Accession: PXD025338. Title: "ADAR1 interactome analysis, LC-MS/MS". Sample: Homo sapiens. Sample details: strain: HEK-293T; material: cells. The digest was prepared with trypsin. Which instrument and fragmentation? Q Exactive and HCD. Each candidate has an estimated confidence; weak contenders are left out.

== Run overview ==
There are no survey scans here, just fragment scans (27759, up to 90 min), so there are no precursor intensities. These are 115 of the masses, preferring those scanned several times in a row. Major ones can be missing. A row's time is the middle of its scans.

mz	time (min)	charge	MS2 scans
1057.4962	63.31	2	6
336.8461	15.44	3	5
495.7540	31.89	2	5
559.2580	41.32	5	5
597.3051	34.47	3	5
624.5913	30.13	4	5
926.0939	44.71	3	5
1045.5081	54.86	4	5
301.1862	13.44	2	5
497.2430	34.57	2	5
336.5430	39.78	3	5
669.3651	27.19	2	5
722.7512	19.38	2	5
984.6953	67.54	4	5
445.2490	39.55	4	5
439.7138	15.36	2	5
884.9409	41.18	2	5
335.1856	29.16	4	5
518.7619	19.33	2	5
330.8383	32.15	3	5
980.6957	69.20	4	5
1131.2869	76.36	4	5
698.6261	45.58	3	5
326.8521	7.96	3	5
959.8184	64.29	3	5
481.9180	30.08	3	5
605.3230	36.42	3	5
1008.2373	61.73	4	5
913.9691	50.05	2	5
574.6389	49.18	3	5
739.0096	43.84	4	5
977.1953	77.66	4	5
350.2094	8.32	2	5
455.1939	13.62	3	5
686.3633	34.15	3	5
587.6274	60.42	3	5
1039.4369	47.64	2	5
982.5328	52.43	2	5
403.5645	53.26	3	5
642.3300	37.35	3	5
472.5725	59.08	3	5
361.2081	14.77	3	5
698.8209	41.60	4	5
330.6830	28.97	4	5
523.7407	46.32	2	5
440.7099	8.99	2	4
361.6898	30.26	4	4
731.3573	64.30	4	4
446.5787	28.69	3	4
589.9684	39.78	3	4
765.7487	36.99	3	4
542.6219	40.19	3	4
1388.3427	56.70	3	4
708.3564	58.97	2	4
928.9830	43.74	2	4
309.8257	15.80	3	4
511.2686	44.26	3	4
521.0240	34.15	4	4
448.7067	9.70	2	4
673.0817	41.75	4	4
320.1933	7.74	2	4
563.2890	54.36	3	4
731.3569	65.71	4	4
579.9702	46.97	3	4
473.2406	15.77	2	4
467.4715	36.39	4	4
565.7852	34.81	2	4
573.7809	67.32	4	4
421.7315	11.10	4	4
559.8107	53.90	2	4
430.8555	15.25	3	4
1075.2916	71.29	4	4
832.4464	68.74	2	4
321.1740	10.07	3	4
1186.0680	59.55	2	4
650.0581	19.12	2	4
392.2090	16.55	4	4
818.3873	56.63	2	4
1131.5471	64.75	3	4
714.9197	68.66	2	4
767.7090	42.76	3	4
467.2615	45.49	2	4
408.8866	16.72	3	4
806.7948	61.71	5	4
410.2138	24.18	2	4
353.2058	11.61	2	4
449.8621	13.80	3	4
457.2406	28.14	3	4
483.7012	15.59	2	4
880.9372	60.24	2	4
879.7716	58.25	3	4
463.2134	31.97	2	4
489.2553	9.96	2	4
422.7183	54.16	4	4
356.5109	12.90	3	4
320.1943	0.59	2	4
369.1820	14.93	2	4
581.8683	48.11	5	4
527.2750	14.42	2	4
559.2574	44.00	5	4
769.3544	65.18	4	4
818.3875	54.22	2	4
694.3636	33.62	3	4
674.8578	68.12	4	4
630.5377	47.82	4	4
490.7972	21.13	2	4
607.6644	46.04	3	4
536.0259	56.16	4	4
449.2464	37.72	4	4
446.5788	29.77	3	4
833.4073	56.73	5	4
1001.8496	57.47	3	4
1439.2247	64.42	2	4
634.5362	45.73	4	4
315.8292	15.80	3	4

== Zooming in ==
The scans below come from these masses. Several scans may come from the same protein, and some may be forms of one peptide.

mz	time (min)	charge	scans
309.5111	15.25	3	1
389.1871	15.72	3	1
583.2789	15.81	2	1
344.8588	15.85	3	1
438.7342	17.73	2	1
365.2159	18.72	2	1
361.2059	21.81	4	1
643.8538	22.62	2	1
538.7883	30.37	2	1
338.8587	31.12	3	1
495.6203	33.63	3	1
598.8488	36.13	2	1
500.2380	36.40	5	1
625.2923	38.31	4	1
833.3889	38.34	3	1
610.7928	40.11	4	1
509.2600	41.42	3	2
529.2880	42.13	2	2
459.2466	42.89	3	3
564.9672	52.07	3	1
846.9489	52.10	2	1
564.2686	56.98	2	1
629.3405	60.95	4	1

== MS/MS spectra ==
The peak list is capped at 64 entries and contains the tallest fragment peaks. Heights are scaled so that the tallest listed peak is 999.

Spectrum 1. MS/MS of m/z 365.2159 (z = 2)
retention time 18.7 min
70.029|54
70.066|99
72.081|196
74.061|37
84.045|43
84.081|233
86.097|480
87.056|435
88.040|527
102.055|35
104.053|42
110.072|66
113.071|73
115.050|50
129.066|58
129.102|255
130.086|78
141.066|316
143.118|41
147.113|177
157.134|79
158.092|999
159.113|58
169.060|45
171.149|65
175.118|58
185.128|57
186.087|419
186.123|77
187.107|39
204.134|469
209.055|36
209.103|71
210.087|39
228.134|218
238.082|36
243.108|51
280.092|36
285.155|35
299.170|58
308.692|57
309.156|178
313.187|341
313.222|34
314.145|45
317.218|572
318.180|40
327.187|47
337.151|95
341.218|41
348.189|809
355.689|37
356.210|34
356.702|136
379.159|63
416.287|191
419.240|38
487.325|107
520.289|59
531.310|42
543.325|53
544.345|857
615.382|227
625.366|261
Fragment annotation: y1 147.113, y2 204.134, y3 317.218, y4 416.287, y5 487.325, y6 544.345, y7 615.382, b2 186.087, b3 243.108, b4 314.145, y1-H2O 129.102, y1-NH3 130.086, y2-H2O 186.123, y2-NH3 187.107, b2-NH3 169.060, a1 87.056, a2 158.092, parent-H2O++ 356.210, parent-NH3++ 356.702, internal AG 129.066, internal GAV 228.134, internal AGAV 299.170, internal GAVI 341.218, Imm-V 72.081, Imm-K-NH3 84.081, Imm-L/I 86.097
Shortlist: {"NAGAVIGK": 0.99}
Source protein: Heterogeneous nuclear ribonucleoprotein K (HNRNPK, P61978)

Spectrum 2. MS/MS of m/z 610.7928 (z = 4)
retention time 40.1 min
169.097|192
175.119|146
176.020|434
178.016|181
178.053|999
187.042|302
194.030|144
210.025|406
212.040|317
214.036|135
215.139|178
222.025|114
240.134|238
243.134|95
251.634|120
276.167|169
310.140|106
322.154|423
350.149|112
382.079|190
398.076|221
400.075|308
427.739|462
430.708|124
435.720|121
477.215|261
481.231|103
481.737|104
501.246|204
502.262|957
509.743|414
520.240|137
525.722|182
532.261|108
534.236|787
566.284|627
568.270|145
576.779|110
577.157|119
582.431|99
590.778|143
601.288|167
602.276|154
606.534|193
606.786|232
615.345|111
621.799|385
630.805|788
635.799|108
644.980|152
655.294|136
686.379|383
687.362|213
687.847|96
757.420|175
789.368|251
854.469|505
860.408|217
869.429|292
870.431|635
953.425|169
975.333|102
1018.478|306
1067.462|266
Fragment annotation: y1 175.119, y3 501.246, y6 789.368, y7 860.408, y7++ 430.708, y8++ 481.231, y9 1018.478, y9++ 509.743, y10++ 566.284, y11++ 630.805, b5 532.261, b9 953.425, b9++ 477.215, b10 1067.462, b10++ 534.236, b11++ 590.778, b12++ 655.294, y11-H2O++ 621.799, b3-H2O 240.134, b10-NH3++ 525.722, parent-NH3++++ 606.534, y8++ isotope 481.737, parent-NH3++++ isotope 606.786
Shortlist: {"TGVHHYSGNNIELGTACGKYYR": 0.99}
Source protein: Large ribosomal subunit protein eL30 (RPL30, P62888)

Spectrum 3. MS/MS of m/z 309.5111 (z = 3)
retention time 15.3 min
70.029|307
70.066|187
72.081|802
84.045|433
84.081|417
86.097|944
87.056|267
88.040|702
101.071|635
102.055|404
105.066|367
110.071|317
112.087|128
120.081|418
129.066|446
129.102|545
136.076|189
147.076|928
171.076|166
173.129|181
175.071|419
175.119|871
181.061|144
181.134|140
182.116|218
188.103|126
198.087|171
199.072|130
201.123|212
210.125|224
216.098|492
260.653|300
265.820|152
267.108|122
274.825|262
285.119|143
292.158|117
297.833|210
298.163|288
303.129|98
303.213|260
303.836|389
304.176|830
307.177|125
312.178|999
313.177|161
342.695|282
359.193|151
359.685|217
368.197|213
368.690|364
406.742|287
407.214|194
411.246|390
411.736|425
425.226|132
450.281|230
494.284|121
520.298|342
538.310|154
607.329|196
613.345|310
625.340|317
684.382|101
Fragment annotation: y1 175.119, y2 303.213, y3 450.281, y4 613.345, y4++ 307.177, y5 684.382, y5++ 342.695, y6++ 406.742, b6-NH3++ 368.197, a1 87.056, parent-NH3+++ 303.836, Imm-K-NH3 84.081, Imm-R-NH3 112.087, Imm-F 120.081, Imm-Y 136.076
Shortlist: {"NKAYFKR": 0.99}
Source protein: Large ribosomal subunit protein uL18 (RPL5, P46777)

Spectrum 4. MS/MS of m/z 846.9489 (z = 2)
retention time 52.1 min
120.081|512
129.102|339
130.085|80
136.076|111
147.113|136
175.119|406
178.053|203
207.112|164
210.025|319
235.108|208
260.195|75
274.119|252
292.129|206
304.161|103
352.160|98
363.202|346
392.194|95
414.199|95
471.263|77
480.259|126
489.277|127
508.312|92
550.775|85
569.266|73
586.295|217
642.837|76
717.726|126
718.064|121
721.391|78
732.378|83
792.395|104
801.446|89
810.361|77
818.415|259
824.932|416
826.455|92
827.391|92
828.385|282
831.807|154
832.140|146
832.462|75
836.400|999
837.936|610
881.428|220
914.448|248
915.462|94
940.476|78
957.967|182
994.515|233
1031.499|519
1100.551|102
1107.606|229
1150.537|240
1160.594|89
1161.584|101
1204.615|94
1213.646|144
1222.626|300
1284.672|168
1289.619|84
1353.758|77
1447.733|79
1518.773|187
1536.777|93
Fragment annotation: y1 175.119, y4 480.259, y6 721.391, y7 881.428, y8 994.515, y9 1107.606, y10 1222.626, b4 471.263, b5 586.295, b9 1100.551, b9++ 550.775, b10 1213.646, b11 1284.672, b11++ 642.837, b12 1447.733, b13 1518.773, y3-NH3 392.194, y10-H2O 1204.615, b5-NH3 569.266, parent-H2O++ 837.936, Imm-Y 136.076
Shortlist: {"VTNRDIIC[Carbamidomethyl]QIAYAR": 0.99}
Source protein: Large ribosomal subunit protein uL18 (RPL5, P46777)

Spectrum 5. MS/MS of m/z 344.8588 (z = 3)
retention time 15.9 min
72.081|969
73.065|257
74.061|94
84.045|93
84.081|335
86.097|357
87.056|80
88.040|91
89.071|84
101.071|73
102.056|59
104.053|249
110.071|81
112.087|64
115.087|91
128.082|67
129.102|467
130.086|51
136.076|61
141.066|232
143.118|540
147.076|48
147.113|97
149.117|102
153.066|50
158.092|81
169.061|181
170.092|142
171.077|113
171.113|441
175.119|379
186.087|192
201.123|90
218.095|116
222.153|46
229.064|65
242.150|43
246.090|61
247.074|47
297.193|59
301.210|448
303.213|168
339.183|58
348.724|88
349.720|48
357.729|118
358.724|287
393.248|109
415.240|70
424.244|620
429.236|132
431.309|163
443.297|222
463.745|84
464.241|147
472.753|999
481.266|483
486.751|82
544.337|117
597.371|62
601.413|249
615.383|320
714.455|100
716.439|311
Fragment annotation: y1 175.119, y2 303.213, y3 431.309, y5 601.413, y5++ 301.210, y6 716.439, y6++ 358.724, y7++ 424.244, y8++ 481.266, b2 186.087, y6-H2O++ 349.720, y7-H2O++ 415.240, y8-NH3++ 472.753, b2-NH3 169.061, a2 158.092, parent-NH3+++ 339.183, internal GL-CO 143.118, internal GL 171.113, internal NM-CO 218.095, internal NM 246.090, internal MD 247.074, Imm-K-NH3 84.081, Imm-L/I 86.097, Imm-N 87.056, Imm-D 88.040, Imm-M 104.053, Imm-R-NH3 112.087
Shortlist: {"ANMDGLKKR": 0.99}
Source protein: Signal recognition particle 14 kDa protein (SRP14, P37108)

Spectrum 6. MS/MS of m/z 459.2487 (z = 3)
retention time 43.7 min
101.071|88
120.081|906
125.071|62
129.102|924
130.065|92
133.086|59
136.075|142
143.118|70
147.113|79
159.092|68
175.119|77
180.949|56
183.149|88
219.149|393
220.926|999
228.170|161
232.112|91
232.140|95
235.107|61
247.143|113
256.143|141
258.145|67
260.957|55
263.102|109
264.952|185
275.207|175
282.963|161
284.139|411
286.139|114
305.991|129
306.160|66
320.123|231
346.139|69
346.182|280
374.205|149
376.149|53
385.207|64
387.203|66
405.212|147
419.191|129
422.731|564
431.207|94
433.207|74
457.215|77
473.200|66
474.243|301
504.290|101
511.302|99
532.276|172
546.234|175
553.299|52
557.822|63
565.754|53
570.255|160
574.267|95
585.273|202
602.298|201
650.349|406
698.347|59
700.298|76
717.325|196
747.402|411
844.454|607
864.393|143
Fragment annotation: y1 147.113, y2 275.207, y4 553.299, y5 650.349, y6 747.402, y6++ 374.205, y7 844.454, y7++ 422.731, b2 247.143, b4 419.191, b5 532.276, y1-H2O 129.102, a2 219.149, internal DGI 286.139, internal FDG 320.123, internal PYD 376.149, internal FDGI 433.207, internal PPYD 473.200, internal PPPYD 570.255, internal PPPYDK 698.347, Imm-F 120.081, Imm-Y 136.075
Shortlist: {"VFDGIPPPYDKK": 0.99}
Source protein: Large ribosomal subunit protein uL13 (RPL13A, P40429) (or a close relative)
Likely also present: KVPWFDQQNGR, 3+, precursor 458.90. Ions: y1 175.119, b2 228.170, y2 232.140, y3 346.182, y4 474.243, b4 511.302, y5 602.298, y6 717.325, y7 864.393

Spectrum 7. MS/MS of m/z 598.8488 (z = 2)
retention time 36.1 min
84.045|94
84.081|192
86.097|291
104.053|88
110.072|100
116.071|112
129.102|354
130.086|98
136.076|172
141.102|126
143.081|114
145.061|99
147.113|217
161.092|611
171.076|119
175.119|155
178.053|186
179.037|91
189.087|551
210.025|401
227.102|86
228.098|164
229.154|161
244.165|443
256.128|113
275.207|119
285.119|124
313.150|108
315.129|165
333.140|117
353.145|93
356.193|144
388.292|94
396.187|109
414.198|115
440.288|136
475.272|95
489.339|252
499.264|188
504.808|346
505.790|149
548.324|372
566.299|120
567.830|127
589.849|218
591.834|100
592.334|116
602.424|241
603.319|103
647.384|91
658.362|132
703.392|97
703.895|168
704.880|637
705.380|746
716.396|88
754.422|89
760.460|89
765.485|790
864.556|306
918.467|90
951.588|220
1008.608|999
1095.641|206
Fragment annotation: y1 147.113, y2 275.207, y3 388.292, y4 489.339, y5 602.424, y6 765.485, y7 864.556, y8 951.588, y9 1008.608, y9++ 504.808, y10 1095.641, y10++ 548.324, b2 189.087, b4 333.140, y1-H2O 129.102, y1-NH3 130.086, b2-H2O 171.076, b3-H2O 228.098, b4-H2O 315.129, b5-H2O 414.198, a2 161.092, parent-H2O++ 589.849, internal SG 145.061, Imm-K-NH3 84.081, Imm-L/I 86.097, Imm-Y 136.076
Shortlist: {"TSGSVYITLKK": 0.99}
Source protein: Signal recognition particle 14 kDa protein (SRP14, P37108)

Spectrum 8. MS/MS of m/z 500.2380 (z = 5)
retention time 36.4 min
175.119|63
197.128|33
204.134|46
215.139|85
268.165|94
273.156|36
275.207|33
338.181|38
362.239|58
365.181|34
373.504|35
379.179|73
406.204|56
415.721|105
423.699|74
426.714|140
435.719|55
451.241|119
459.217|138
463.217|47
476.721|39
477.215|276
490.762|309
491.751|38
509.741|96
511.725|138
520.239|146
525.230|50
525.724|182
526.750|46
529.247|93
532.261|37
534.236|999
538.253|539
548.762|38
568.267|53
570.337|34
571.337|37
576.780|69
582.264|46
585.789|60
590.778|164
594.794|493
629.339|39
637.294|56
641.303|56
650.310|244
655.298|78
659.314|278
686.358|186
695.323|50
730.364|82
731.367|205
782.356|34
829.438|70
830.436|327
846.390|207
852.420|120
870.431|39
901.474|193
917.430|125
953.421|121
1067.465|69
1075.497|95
Compared with scan 2, this peptide measures about 57.01 Da heavier. Shared peaks include scan 2's b5, b9, b9++, b10, b10++, b11++, b12++ and y1. Shifted by that mass, divided by the ion's charge: scan 2's y6 to 846.390, y7 to 917.430, y7++ to 459.217, y8++ to 509.741, y9 to 1075.497.
Fragment annotation: y1 175.119, y2 338.181, y4 629.339, y5 686.358, y6 846.390, y6++ 423.699, y7 917.430, y7++ 459.217, y8++ 509.741, y9 1075.497, y9++ 538.253, y10++ 594.794, y11++ 659.314, b5 532.261, b6 695.323, b7 782.356, b9 953.421, b9++ 477.215, b10 1067.465, b10++ 534.236, b11++ 590.778, b12++ 655.298, y9-H2O++ 529.247, y10-H2O++ 585.789, y11-H2O++ 650.310, b10-H2O++ 525.230, b10-NH3++ 525.724, b11-NH3++ 582.264
Shortlist: {"TGVHHYSGNNIELGTAC[Carbamidomethyl]GKYYR": 0.99}
Source protein: Large ribosomal subunit protein eL30 (RPL30, P62888)

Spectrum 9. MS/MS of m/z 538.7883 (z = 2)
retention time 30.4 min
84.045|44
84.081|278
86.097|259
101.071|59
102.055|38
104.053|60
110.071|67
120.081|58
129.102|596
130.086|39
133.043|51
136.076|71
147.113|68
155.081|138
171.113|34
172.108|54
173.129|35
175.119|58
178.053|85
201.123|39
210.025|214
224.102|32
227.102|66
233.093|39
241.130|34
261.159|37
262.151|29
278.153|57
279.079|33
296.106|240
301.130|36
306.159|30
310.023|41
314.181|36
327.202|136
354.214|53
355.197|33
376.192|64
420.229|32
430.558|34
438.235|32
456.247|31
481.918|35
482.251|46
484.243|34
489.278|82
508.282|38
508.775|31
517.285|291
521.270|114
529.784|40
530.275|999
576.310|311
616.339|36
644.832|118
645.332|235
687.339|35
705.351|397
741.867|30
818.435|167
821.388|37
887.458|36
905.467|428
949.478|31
Fragment annotation: y1 175.119, y2 262.151, y3 376.192, y4 489.278, y5 576.310, y6 705.351, y7 818.435, y8 905.467, b1 172.108, y6-H2O 687.339, y8-H2O 887.458, b2-H2O 241.130, b3-H2O 354.214, b3-NH3 355.197, b4-NH3 484.243, parent-H2O++ 529.784, parent-NH3++ 530.275, internal SL-CO 173.129, internal SL 201.123, Imm-E-H2O 84.045, Imm-K-NH3 84.081, Imm-L/I 86.097, Imm-E 102.055
Shortlist: {"[Carbamyl]-KSLESINSR": 0.70, "K[Carbamyl]SLESINSR": 0.20}
These differ only in where the modification sits.
Source protein: Large ribosomal subunit protein eL30 (RPL30, P62888)

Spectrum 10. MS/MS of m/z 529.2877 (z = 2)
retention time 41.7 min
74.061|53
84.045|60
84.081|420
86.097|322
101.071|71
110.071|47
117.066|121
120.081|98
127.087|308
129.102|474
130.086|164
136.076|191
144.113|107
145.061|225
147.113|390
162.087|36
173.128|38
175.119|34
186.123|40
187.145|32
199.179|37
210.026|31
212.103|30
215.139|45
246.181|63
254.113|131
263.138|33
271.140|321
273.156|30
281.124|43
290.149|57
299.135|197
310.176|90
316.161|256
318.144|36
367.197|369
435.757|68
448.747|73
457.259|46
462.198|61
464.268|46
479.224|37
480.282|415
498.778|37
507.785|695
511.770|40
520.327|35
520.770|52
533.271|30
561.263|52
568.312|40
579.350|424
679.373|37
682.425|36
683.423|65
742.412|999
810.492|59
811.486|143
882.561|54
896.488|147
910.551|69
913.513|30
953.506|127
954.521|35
Fragment annotation: y1 147.113, y2 310.176, y3 367.197, y4 480.282, y5 579.350, y6 742.412, y7 913.513, y7++ 457.259, b2 145.061, b3 316.161, b4 479.224, y1-H2O 129.102, y1-NH3 130.086, y7-NH3 896.488, y7-NH3++ 448.747, y8-NH3 953.506, b3-NH3 299.135, b4-NH3 462.198, b5-NH3 561.263, a2 117.066, parent-NH3++ 520.770, internal YV 263.138, Imm-K-NH3 84.081, Imm-L/I 86.097, Imm-Y 136.076
Shortlist: {"SGK[Carbamyl]YVLGYK": 0.90}
Source protein: Large ribosomal subunit protein eL30 (RPL30, P62888)

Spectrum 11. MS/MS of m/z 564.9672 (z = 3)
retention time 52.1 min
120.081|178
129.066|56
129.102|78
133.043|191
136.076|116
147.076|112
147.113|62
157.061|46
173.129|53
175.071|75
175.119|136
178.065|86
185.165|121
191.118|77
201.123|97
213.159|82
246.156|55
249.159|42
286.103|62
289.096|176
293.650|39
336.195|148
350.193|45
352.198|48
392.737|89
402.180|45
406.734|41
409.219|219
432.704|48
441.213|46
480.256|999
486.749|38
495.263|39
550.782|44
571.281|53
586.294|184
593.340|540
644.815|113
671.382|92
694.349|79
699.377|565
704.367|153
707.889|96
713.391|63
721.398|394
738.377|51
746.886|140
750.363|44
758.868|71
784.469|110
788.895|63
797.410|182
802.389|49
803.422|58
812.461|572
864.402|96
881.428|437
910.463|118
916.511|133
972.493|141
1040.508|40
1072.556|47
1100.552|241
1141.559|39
The same neutral mass as scan 4, at another charge and at about the same time. Shared peaks include scan 4's b5, b9, b9++, y1, y4, y6 and y7.
Fragment annotation: y1 175.119, y2 246.156, y3 409.219, y4 480.256, y5 593.340, y6 721.398, y7 881.428, y12++ 746.886, y13++ 797.410, b2 201.123, b5 586.294, b5++ 293.650, b6 699.377, b6++ 350.193, b7 812.461, b7++ 406.734, b8 972.493, b8++ 486.749, b9 1100.552, b9++ 550.782, y6-NH3 704.367, y7-NH3 864.402, y7-NH3++ 432.704, y12-NH3++ 738.377, y13-NH3++ 788.895, a2 173.129, a6 671.382, a7 784.469, a9 1072.556, internal C[Carbamidomethyl]Q 289.096, internal IC[Carbamidomethyl]Q 402.180, Imm-C(cam) 133.043, Imm-Y 136.076
Shortlist: {"VTNRDIIC[Carbamidomethyl]QIAYAR": 0.99}
Source protein: Large ribosomal subunit protein uL18 (RPL5, P46777)

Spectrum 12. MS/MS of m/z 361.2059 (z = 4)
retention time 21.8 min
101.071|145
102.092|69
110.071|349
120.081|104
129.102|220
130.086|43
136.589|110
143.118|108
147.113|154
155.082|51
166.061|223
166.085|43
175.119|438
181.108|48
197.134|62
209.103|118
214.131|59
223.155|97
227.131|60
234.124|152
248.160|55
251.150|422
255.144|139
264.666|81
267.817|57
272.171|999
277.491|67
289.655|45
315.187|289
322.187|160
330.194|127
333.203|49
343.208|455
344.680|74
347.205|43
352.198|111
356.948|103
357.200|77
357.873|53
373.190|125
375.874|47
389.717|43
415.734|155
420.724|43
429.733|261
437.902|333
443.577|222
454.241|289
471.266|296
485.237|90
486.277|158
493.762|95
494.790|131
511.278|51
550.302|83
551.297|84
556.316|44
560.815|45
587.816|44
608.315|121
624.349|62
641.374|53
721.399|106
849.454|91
Fragment annotation: y1 175.119, y2 272.171, y2++ 136.589, y3 343.208, y4 471.266, y6 641.374, y7++ 389.717, y9++ 511.278, y10++ 560.815, y12+++ 443.577, b2 251.150, b3 322.187, b7+++ 267.817, b8++ 429.733, b9++ 486.277, b10++ 550.302, y2-NH3 255.144, y4-NH3 454.241, y6-NH3 624.349, y11-NH3++ 587.816, b8-H2O++ 420.724, a2 223.155, parent-NH3++++ 356.948, parent++ 721.399, internal HA-CO 181.108, internal HA 209.103, Imm-Q 101.071, Imm-H 110.071, parent-NH3++++ isotope 357.200
Shortlist: {"IHAVKDHGLQAPR": 0.99}
Source protein: Isoform 2 of Myc-associated zinc finger protein (MAZ, P56270-2)

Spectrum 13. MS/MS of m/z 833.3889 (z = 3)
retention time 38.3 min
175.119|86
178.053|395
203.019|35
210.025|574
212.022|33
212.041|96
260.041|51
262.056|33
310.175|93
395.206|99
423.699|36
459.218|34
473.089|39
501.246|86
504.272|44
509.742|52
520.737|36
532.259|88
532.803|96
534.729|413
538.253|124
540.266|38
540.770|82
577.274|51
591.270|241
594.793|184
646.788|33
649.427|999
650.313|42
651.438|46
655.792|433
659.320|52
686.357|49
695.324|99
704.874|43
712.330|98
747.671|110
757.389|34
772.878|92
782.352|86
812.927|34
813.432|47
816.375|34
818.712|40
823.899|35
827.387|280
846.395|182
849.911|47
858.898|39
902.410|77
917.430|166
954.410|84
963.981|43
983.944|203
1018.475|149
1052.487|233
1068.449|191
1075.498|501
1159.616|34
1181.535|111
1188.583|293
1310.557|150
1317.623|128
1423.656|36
Against scan 8, this peptide measures about 0.99 Da heavier. Shared peaks include scan 8's y6++, y7, y7++, y8++, y9, y9++, y10++ and y11++. Shifted by that mass, divided by the ion's charge: scan 8's b9 to 954.410, b10 to 1068.449, b10++ to 534.729, b11++ to 591.270, b12++ to 655.792.
Fragment annotation: y1 175.119, y3 501.246, y5 686.357, y6 846.395, y6++ 423.699, y7 917.430, y7++ 459.218, y8 1018.475, y8++ 509.742, y9 1075.498, y9++ 538.253, y10 1188.583, y10++ 594.793, y11 1317.623, y11++ 659.320, y13++ 772.878, y15++ 858.898, y16++ 902.410, y17++ 983.944, y18++ 1052.487, y19+++ 747.671, b4 395.206, b5 532.259, b6 695.324, b7 782.352, b9 954.410, b10 1068.449, b10++ 534.729, b11 1181.535, b11++ 591.270, b12++ 655.792, b13 1423.656, b13++ 712.330, y11-H2O++ 650.313, b12-H2O++ 646.788, parent-H2O+++ 827.387
Shortlist: {"TGVHHYSGN[Deamidated]NIELGTAC[Carbamidomethyl]GKYYR": 0.95}
Source protein: Large ribosomal subunit protein eL30 (RPL30, P62888)

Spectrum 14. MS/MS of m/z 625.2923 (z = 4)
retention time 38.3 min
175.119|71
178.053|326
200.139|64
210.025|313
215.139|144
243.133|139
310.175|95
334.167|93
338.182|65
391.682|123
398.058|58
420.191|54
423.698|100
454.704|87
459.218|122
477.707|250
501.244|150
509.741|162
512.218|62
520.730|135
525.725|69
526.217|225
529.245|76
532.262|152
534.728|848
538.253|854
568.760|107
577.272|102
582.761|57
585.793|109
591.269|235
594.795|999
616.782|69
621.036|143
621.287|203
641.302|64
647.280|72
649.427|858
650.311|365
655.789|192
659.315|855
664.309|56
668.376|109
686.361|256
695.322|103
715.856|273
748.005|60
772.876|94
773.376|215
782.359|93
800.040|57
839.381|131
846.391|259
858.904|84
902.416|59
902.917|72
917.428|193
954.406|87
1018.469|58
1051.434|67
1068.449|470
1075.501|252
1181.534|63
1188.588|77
Same neutral mass as scan 13, in a different charge state and at about the same time. The peaks in common include that scan's y9, y9++, y10, y10++, y11++, y13++, y15++ and y16++.
Fragment annotation: y1 175.119, y2 338.182, y3 501.244, y5 686.361, y6 846.391, y6++ 423.698, y7 917.428, y7++ 459.218, y8 1018.469, y8++ 509.741, y9 1075.501, y9++ 538.253, y10 1188.588, y10++ 594.795, y11++ 659.315, y12++ 715.856, y13++ 772.876, y15++ 858.904, y16++ 902.416, b5 532.262, b6 695.322, b7 782.359, b7++ 391.682, b8 839.381, b8++ 420.191, b9 954.406, b9++ 477.707, b10 1068.449, b10++ 534.728, b11 1181.534, b11++ 591.269, b12++ 655.789, y9-H2O++ 529.245, y10-H2O++ 585.793, y11-H2O++ 650.311, b10-H2O++ 525.725, b10-NH3++ 526.217, b11-NH3++ 582.761, b12-NH3++ 647.280, parent-NH3++++ 621.036, internal IE-CO 215.139, internal IE 243.133, parent-NH3++++ isotope 621.287, y16++ isotope 902.917
Shortlist: {"TGVHHYSGN[Deamidated]NIELGTAC[Carbamidomethyl]GKYYR": 0.95}
Source protein: Large ribosomal subunit protein eL30 (RPL30, P62888)

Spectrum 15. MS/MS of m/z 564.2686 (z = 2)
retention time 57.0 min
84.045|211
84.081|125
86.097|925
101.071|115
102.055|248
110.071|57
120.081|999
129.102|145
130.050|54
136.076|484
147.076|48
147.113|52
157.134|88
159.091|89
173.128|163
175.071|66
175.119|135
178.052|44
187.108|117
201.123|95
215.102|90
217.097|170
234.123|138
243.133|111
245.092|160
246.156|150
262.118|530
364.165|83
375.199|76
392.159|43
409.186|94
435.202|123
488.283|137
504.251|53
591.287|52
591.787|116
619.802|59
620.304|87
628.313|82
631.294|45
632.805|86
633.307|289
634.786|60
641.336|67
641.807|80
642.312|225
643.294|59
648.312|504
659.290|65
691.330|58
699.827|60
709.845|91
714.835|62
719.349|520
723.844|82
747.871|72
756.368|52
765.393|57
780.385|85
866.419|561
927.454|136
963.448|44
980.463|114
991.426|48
Fragment annotation: y1 175.119, y2 246.156, y3 375.199, y4 488.283, y5 648.312, y6 719.349, y7 866.419, y8 980.463, b2 262.118, b3 409.186, b2-NH3 245.092, b3-NH3 392.159, a2 234.123, internal LE 243.133, Imm-E-H2O 84.045, Imm-L/I 86.097, Imm-E 102.055, Imm-F 120.081
Shortlist: {"FNFAC[Carbamidomethyl]LEAR": 0.99}
Source protein: Malonyl-CoA-acyl carrier protein transacylase, mitochondrial (MCAT, Q8IVS2)

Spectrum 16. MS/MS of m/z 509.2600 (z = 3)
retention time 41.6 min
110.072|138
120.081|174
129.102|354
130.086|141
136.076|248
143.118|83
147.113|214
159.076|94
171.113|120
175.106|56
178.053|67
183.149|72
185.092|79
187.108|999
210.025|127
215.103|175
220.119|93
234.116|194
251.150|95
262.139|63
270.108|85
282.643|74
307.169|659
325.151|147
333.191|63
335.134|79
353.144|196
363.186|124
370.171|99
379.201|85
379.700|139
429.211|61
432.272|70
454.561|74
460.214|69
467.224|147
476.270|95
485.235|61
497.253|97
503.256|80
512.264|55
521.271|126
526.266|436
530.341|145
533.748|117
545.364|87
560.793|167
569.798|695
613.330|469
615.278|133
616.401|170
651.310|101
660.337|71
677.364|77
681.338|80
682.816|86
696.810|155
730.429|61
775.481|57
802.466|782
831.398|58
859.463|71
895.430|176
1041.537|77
Fragment annotation: no ion series assigned
Shortlist: none found

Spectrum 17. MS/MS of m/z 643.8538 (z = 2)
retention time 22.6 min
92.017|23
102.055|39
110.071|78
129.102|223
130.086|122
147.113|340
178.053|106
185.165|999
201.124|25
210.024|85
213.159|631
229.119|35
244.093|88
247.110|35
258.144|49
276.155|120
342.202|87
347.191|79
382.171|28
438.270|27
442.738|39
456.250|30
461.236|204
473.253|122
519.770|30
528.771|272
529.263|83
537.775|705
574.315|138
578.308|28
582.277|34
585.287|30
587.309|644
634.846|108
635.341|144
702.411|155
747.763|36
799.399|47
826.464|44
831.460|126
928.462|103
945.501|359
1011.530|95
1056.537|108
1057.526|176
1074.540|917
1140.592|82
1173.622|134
Fragment annotation: y1 147.113, y2 276.155, y3 347.191, y4 461.236, y5 574.315, y6 702.411, y7 831.460, y8 945.501, y8++ 473.253, y9 1074.540, y9++ 537.775, y10 1173.622, y10++ 587.309, b2 213.159, b3 342.202, b4 456.250, b5 585.287, b7 826.464, b10 1140.592, y1-H2O 129.102, y1-NH3 130.086, y2-H2O 258.144, y8-NH3 928.462, y9-H2O 1056.537, y9-NH3 1057.526, y9-H2O++ 528.771, y9-NH3++ 529.263, y10-H2O++ 578.308, a2 185.165, parent-H2O++ 634.846, parent-NH3++ 635.341, internal VE-CO 201.124, internal VE 229.119, internal EN 244.093, Imm-E 102.055
Shortlist: {"IVENEKINAEK": 0.99}
Source protein: Protein dpy-30 homolog (DPY30, Q9C005)

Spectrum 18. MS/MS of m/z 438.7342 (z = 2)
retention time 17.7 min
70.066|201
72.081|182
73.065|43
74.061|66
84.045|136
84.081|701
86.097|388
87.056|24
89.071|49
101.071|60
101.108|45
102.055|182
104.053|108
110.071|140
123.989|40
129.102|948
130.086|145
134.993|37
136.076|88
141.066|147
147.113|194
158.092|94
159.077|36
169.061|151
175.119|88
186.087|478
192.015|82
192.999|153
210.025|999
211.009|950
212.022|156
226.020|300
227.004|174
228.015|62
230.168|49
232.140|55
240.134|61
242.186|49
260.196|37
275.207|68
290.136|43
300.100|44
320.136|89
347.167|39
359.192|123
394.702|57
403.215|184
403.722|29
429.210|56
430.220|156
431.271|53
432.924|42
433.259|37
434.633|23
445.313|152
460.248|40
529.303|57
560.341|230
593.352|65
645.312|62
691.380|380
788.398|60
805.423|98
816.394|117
Against scan 5, the neutral mass is about 156.10 Da lighter. Recurring here: that scan's b2. Moved by the same mass, divided by the ion's charge: scan 5's y2 to 147.113 (y1 here), y3 to 275.207 (y2 here), y5 to 445.313 (y4 here), y6 to 560.341 (y5 here), y8++ to 403.215 (y7++ here).
Fragment annotation: y1 147.113, y2 275.207, y4 445.313, y5 560.341, y6 691.380, y7 805.423, y7++ 403.215, b2 186.087, y1-H2O 129.102, y1-NH3 130.086, y7-NH3 788.398, y7-NH3++ 394.702, b2-NH3 169.061, b3-NH3 300.100, a2 158.092, parent-NH3++ 430.220, Imm-K-NH3 84.081, Imm-L/I 86.097, Imm-N 87.056, Imm-K 101.108, Imm-M 104.053
Shortlist: {"ANMDGLKK": 0.99}
Source protein: Signal recognition particle 14 kDa protein (SRP14, P37108)

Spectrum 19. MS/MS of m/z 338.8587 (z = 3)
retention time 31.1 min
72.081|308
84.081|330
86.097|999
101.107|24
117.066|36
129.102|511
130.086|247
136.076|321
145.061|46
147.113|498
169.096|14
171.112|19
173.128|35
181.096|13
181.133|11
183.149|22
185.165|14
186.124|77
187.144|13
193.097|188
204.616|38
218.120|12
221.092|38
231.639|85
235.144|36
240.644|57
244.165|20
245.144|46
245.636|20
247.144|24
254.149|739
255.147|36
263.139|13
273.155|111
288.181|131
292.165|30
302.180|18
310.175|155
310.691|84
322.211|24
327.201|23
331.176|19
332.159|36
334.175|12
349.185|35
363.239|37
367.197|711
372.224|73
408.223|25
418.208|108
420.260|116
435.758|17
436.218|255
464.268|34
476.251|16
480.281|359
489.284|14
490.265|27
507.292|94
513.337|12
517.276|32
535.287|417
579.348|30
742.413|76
Relative to scan 10, the neutral mass is about 43.01 Da lighter. Recurring here: that scan's b2, y1, y2, y3, y4, y5 and y6. Shifted by that mass, divided by the ion's charge: that scan's b3 to 273.155, b4 to 436.218, y7++ to 435.758.
Fragment annotation: y1 147.113, y2 310.175, y3 367.197, y4 480.281, y4++ 240.644, y5 579.348, y6 742.413, y7++ 435.758, y8++ 464.268, b2 145.061, b3 273.155, b4 436.218, b5 535.287, y1-H2O 129.102, y1-NH3 130.086, y2-H2O 292.165, y3-H2O 349.185, b3-H2O 255.147, b4-H2O 418.208, b5-H2O 517.276, a2 117.066, a4 408.223, a5 507.292, internal LG 171.112, internal GK 186.124, internal GY-CO 193.097, internal GY 221.092, internal YV-CO 235.144, internal YV 263.139, internal LGY 334.175, Imm-V 72.081, Imm-K-NH3 84.081, Imm-L/I 86.097, Imm-K 101.107, Imm-Y 136.076
Shortlist: {"SGKYVLGYK": 0.99}
Source protein: Large ribosomal subunit protein eL30 (RPL30, P62888)

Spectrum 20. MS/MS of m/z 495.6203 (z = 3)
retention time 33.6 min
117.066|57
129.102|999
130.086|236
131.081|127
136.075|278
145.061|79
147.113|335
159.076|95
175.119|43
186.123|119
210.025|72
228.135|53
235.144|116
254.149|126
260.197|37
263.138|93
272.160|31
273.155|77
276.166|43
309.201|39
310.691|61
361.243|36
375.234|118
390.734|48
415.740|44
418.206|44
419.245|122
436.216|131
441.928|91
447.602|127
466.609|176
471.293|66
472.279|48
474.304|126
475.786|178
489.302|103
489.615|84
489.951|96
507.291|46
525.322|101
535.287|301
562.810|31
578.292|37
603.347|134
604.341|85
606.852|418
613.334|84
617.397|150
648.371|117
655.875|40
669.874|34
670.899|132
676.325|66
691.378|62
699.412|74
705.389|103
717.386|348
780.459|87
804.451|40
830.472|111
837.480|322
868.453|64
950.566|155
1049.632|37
Compared with scan 19, this peptide measures about 470.28 Da heavier. Shared peaks include that scan's b2, b3, b4, b5 and y1. Shifted by that mass, divided by the ion's charge: scan 19's y2 to 780.459 (y6 here), y3 to 837.480 (y7 here), y4 to 950.566 (y8 here), y4++ to 475.786 (y8++ here), y5 to 1049.632 (y9 here).
Fragment annotation: y1 147.113, y2 260.197, y3 361.243, y4 489.302, y5 617.397, y5++ 309.201, y6 780.459, y6++ 390.734, y7 837.480, y7++ 419.245, y8 950.566, y8++ 475.786, y9 1049.632, y9++ 525.322, y10++ 606.852, y11++ 670.899, y11+++ 447.602, y12++ 699.412, y12+++ 466.609, b2 145.061, b3 273.155, b4 436.216, b5 535.287, b6 648.371, b7 705.389, b8 868.453, b10++ 562.810, b11++ 613.334, b12++ 669.874, y1-H2O 129.102, y1-NH3 130.086, y4-H2O 471.293, y4-NH3 472.279, b4-H2O 418.206, a2 117.066, a5 507.291, parent-H2O+++ 489.615, internal GK 186.123, internal YV-CO 235.144, internal YV 263.138, Imm-Y 136.075, parent-H2O+++ isotope 489.951
Shortlist: {"SGKYVLGYKQTLK": 0.99}
Source protein: Large ribosomal subunit protein eL30 (RPL30, P62888)
Likely also present: SAINEVVTR, 2+, precursor 494.78. Ions: b2 159.076, y1 175.119, b3 272.160, y2 276.166, y3 375.234, y4 474.304, y5 603.347, y6 717.386, y7 830.472

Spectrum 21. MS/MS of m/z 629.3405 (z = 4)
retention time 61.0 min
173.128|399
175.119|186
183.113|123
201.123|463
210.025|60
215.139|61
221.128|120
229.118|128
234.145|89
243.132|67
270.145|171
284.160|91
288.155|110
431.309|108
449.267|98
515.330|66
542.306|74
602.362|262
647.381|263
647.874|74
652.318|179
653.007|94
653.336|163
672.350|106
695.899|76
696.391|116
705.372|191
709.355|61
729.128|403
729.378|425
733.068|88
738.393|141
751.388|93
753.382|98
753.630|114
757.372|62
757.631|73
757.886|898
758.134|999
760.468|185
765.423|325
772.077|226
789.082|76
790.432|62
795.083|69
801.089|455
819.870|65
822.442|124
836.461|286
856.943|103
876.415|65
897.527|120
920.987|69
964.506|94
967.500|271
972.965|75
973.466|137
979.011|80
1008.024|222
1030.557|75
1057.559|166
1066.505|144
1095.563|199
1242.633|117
Fragment annotation: y1 175.119, y4 515.330, y5 602.362, y6 765.423, y7 836.461, y8 967.500, y9 1095.563, y10 1242.633, y14++ 856.943, y15++ 920.987, y16++ 964.506, y17++ 1008.024, y17+++ 672.350, y18++ 1057.559, y19+++ 738.393, y20+++ 772.077, y21+++ 801.089, b2 201.123, b2-H2O 183.113, b3-H2O 284.160, a2 173.128, internal EV 229.118, internal STV-H2O 270.145, internal STV 288.155
Shortlist: {"ISTVVSSKEVNKFQMAYSNLLR": 0.99}
Source protein: Signal recognition particle 14 kDa protein (SRP14, P37108)

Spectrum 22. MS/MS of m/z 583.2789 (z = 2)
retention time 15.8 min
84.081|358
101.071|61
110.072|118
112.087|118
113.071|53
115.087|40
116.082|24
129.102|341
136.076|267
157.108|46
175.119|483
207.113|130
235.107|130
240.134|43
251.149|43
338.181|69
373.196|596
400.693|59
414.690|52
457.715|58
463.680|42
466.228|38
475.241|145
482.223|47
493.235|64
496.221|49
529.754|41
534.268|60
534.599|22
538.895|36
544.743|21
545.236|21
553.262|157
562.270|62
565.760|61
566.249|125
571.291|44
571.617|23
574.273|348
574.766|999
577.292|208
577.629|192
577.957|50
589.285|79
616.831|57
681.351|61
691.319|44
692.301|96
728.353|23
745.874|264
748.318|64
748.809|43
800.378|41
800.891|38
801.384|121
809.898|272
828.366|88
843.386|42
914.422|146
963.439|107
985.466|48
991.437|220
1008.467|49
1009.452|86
Fragment annotation: y1 175.119, y2 338.181, y3 475.241, y4 589.285, y5++ 373.196, y7++ 466.228, b2 235.107, b6 691.319, b7 828.366, b7++ 414.690, b8 991.437, b8++ 496.221, y1-H2O 157.108, y5-NH3 728.353, y6-NH3 843.386, y7-NH3 914.422, y7-NH3++ 457.715, y8-NH3 985.466, y8-NH3++ 493.235, a2 207.113, a7 800.378, a8 963.439, parent-H2O++ 574.273, parent-NH3++ 574.766, Imm-H 110.072, Imm-R-NH3 112.087, Imm-Y 136.076
Shortlist: {"YAADRNHYR": 0.99}
Source protein: Y-box-binding protein 1 (YBX1, P67809)

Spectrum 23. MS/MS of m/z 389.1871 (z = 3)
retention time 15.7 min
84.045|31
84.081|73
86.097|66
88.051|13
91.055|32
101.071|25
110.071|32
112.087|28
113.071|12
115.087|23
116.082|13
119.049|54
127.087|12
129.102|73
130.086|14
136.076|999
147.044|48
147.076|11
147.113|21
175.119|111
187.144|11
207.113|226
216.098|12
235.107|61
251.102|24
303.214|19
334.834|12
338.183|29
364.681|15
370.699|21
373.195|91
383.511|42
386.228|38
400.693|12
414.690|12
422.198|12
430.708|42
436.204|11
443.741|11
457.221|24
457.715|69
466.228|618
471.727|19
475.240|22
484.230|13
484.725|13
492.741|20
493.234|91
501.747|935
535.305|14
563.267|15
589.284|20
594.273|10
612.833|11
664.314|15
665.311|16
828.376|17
The same neutral mass as scan 22, at another charge and at about the same time. The peaks in common include that scan's b7, b7++, y1, y2, y3, y4, y5++ and y7++.
Fragment annotation: y1 175.119, y2 338.183, y3 475.240, y4 589.284, y5++ 373.195, y6++ 430.708, y7++ 466.228, y8++ 501.747, y8+++ 334.834, b2 235.107, b7 828.376, b7++ 414.690, y5-NH3++ 364.681, y6-NH3++ 422.198, y7-H2O++ 457.221, y7-NH3++ 457.715, y8-H2O++ 492.741, y8-NH3++ 493.234, a2 207.113, parent-NH3+++ 383.511, Imm-H 110.071, Imm-R-NH3 112.087, Imm-Y 136.076
Shortlist: {"YAADRNHYR": 0.99}
Source protein: Y-box-binding protein 1 (YBX1, P67809)

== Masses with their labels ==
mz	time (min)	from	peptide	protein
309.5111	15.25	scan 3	NKAYFKR	RPL5
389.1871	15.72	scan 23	YAADRNHYR	YBX1
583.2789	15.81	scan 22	YAADRNHYR	YBX1
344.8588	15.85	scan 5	ANMDGLKKR	SRP14
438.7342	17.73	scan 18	ANMDGLKK	SRP14
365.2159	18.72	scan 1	NAGAVIGK	HNRNPK
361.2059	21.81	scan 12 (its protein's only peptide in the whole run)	IHAVKDHGLQAPR	MAZ (rests on one peptide)
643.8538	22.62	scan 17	IVENEKINAEK	DPY30
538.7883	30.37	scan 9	[Carbamyl]-KSLESINSR (site uncertain)	RPL30
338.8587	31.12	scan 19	SGKYVLGYK	RPL30
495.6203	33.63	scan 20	SGKYVLGYKQTLK	RPL30
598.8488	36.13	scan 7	TSGSVYITLKK	SRP14
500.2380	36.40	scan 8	TGVHHYSGNNIELGTAC[Carbamidomethyl]GKYYR	RPL30
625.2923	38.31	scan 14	TGVHHYSGN[Deamidated]NIELGTAC[Carbamidomethyl]GKYYR	RPL30
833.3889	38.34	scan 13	TGVHHYSGN[Deamidated]NIELGTAC[Carbamidomethyl]GKYYR	RPL30
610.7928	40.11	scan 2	TGVHHYSGNNIELGTACGKYYR	RPL30
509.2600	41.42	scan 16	no label	-
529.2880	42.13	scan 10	SGK[Carbamyl]YVLGYK	RPL30
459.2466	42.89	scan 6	VFDGIPPPYDKK	RPL13A (or a close relative)
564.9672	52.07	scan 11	VTNRDIIC[Carbamidomethyl]QIAYAR	RPL5
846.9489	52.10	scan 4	VTNRDIIC[Carbamidomethyl]QIAYAR	RPL5
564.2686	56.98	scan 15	FNFAC[Carbamidomethyl]LEAR	MCAT
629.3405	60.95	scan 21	ISTVVSSKEVNKFQMAYSNLLR	SRP14

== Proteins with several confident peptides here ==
- Scans 2, 8, 9, 10, 13, 14, 19 and 20: 4 peptides of Large ribosomal subunit protein eL30 (RPL30, P62888). These scans cover residues 9-17, 24-36 and 69-90 of its 115 residues.
- Scans 3, 4 and 11: 2 peptides of Large ribosomal subunit protein uL18 (RPL5, P46777). These scans cover residues 9-15 and 55-68 of its 297 residues.
- Scans 5, 7, 18 and 21: 4 peptides of Signal recognition particle 14 kDa protein (SRP14, P37108). These scans cover residues 22-32 and 67-97 of its 136 residues.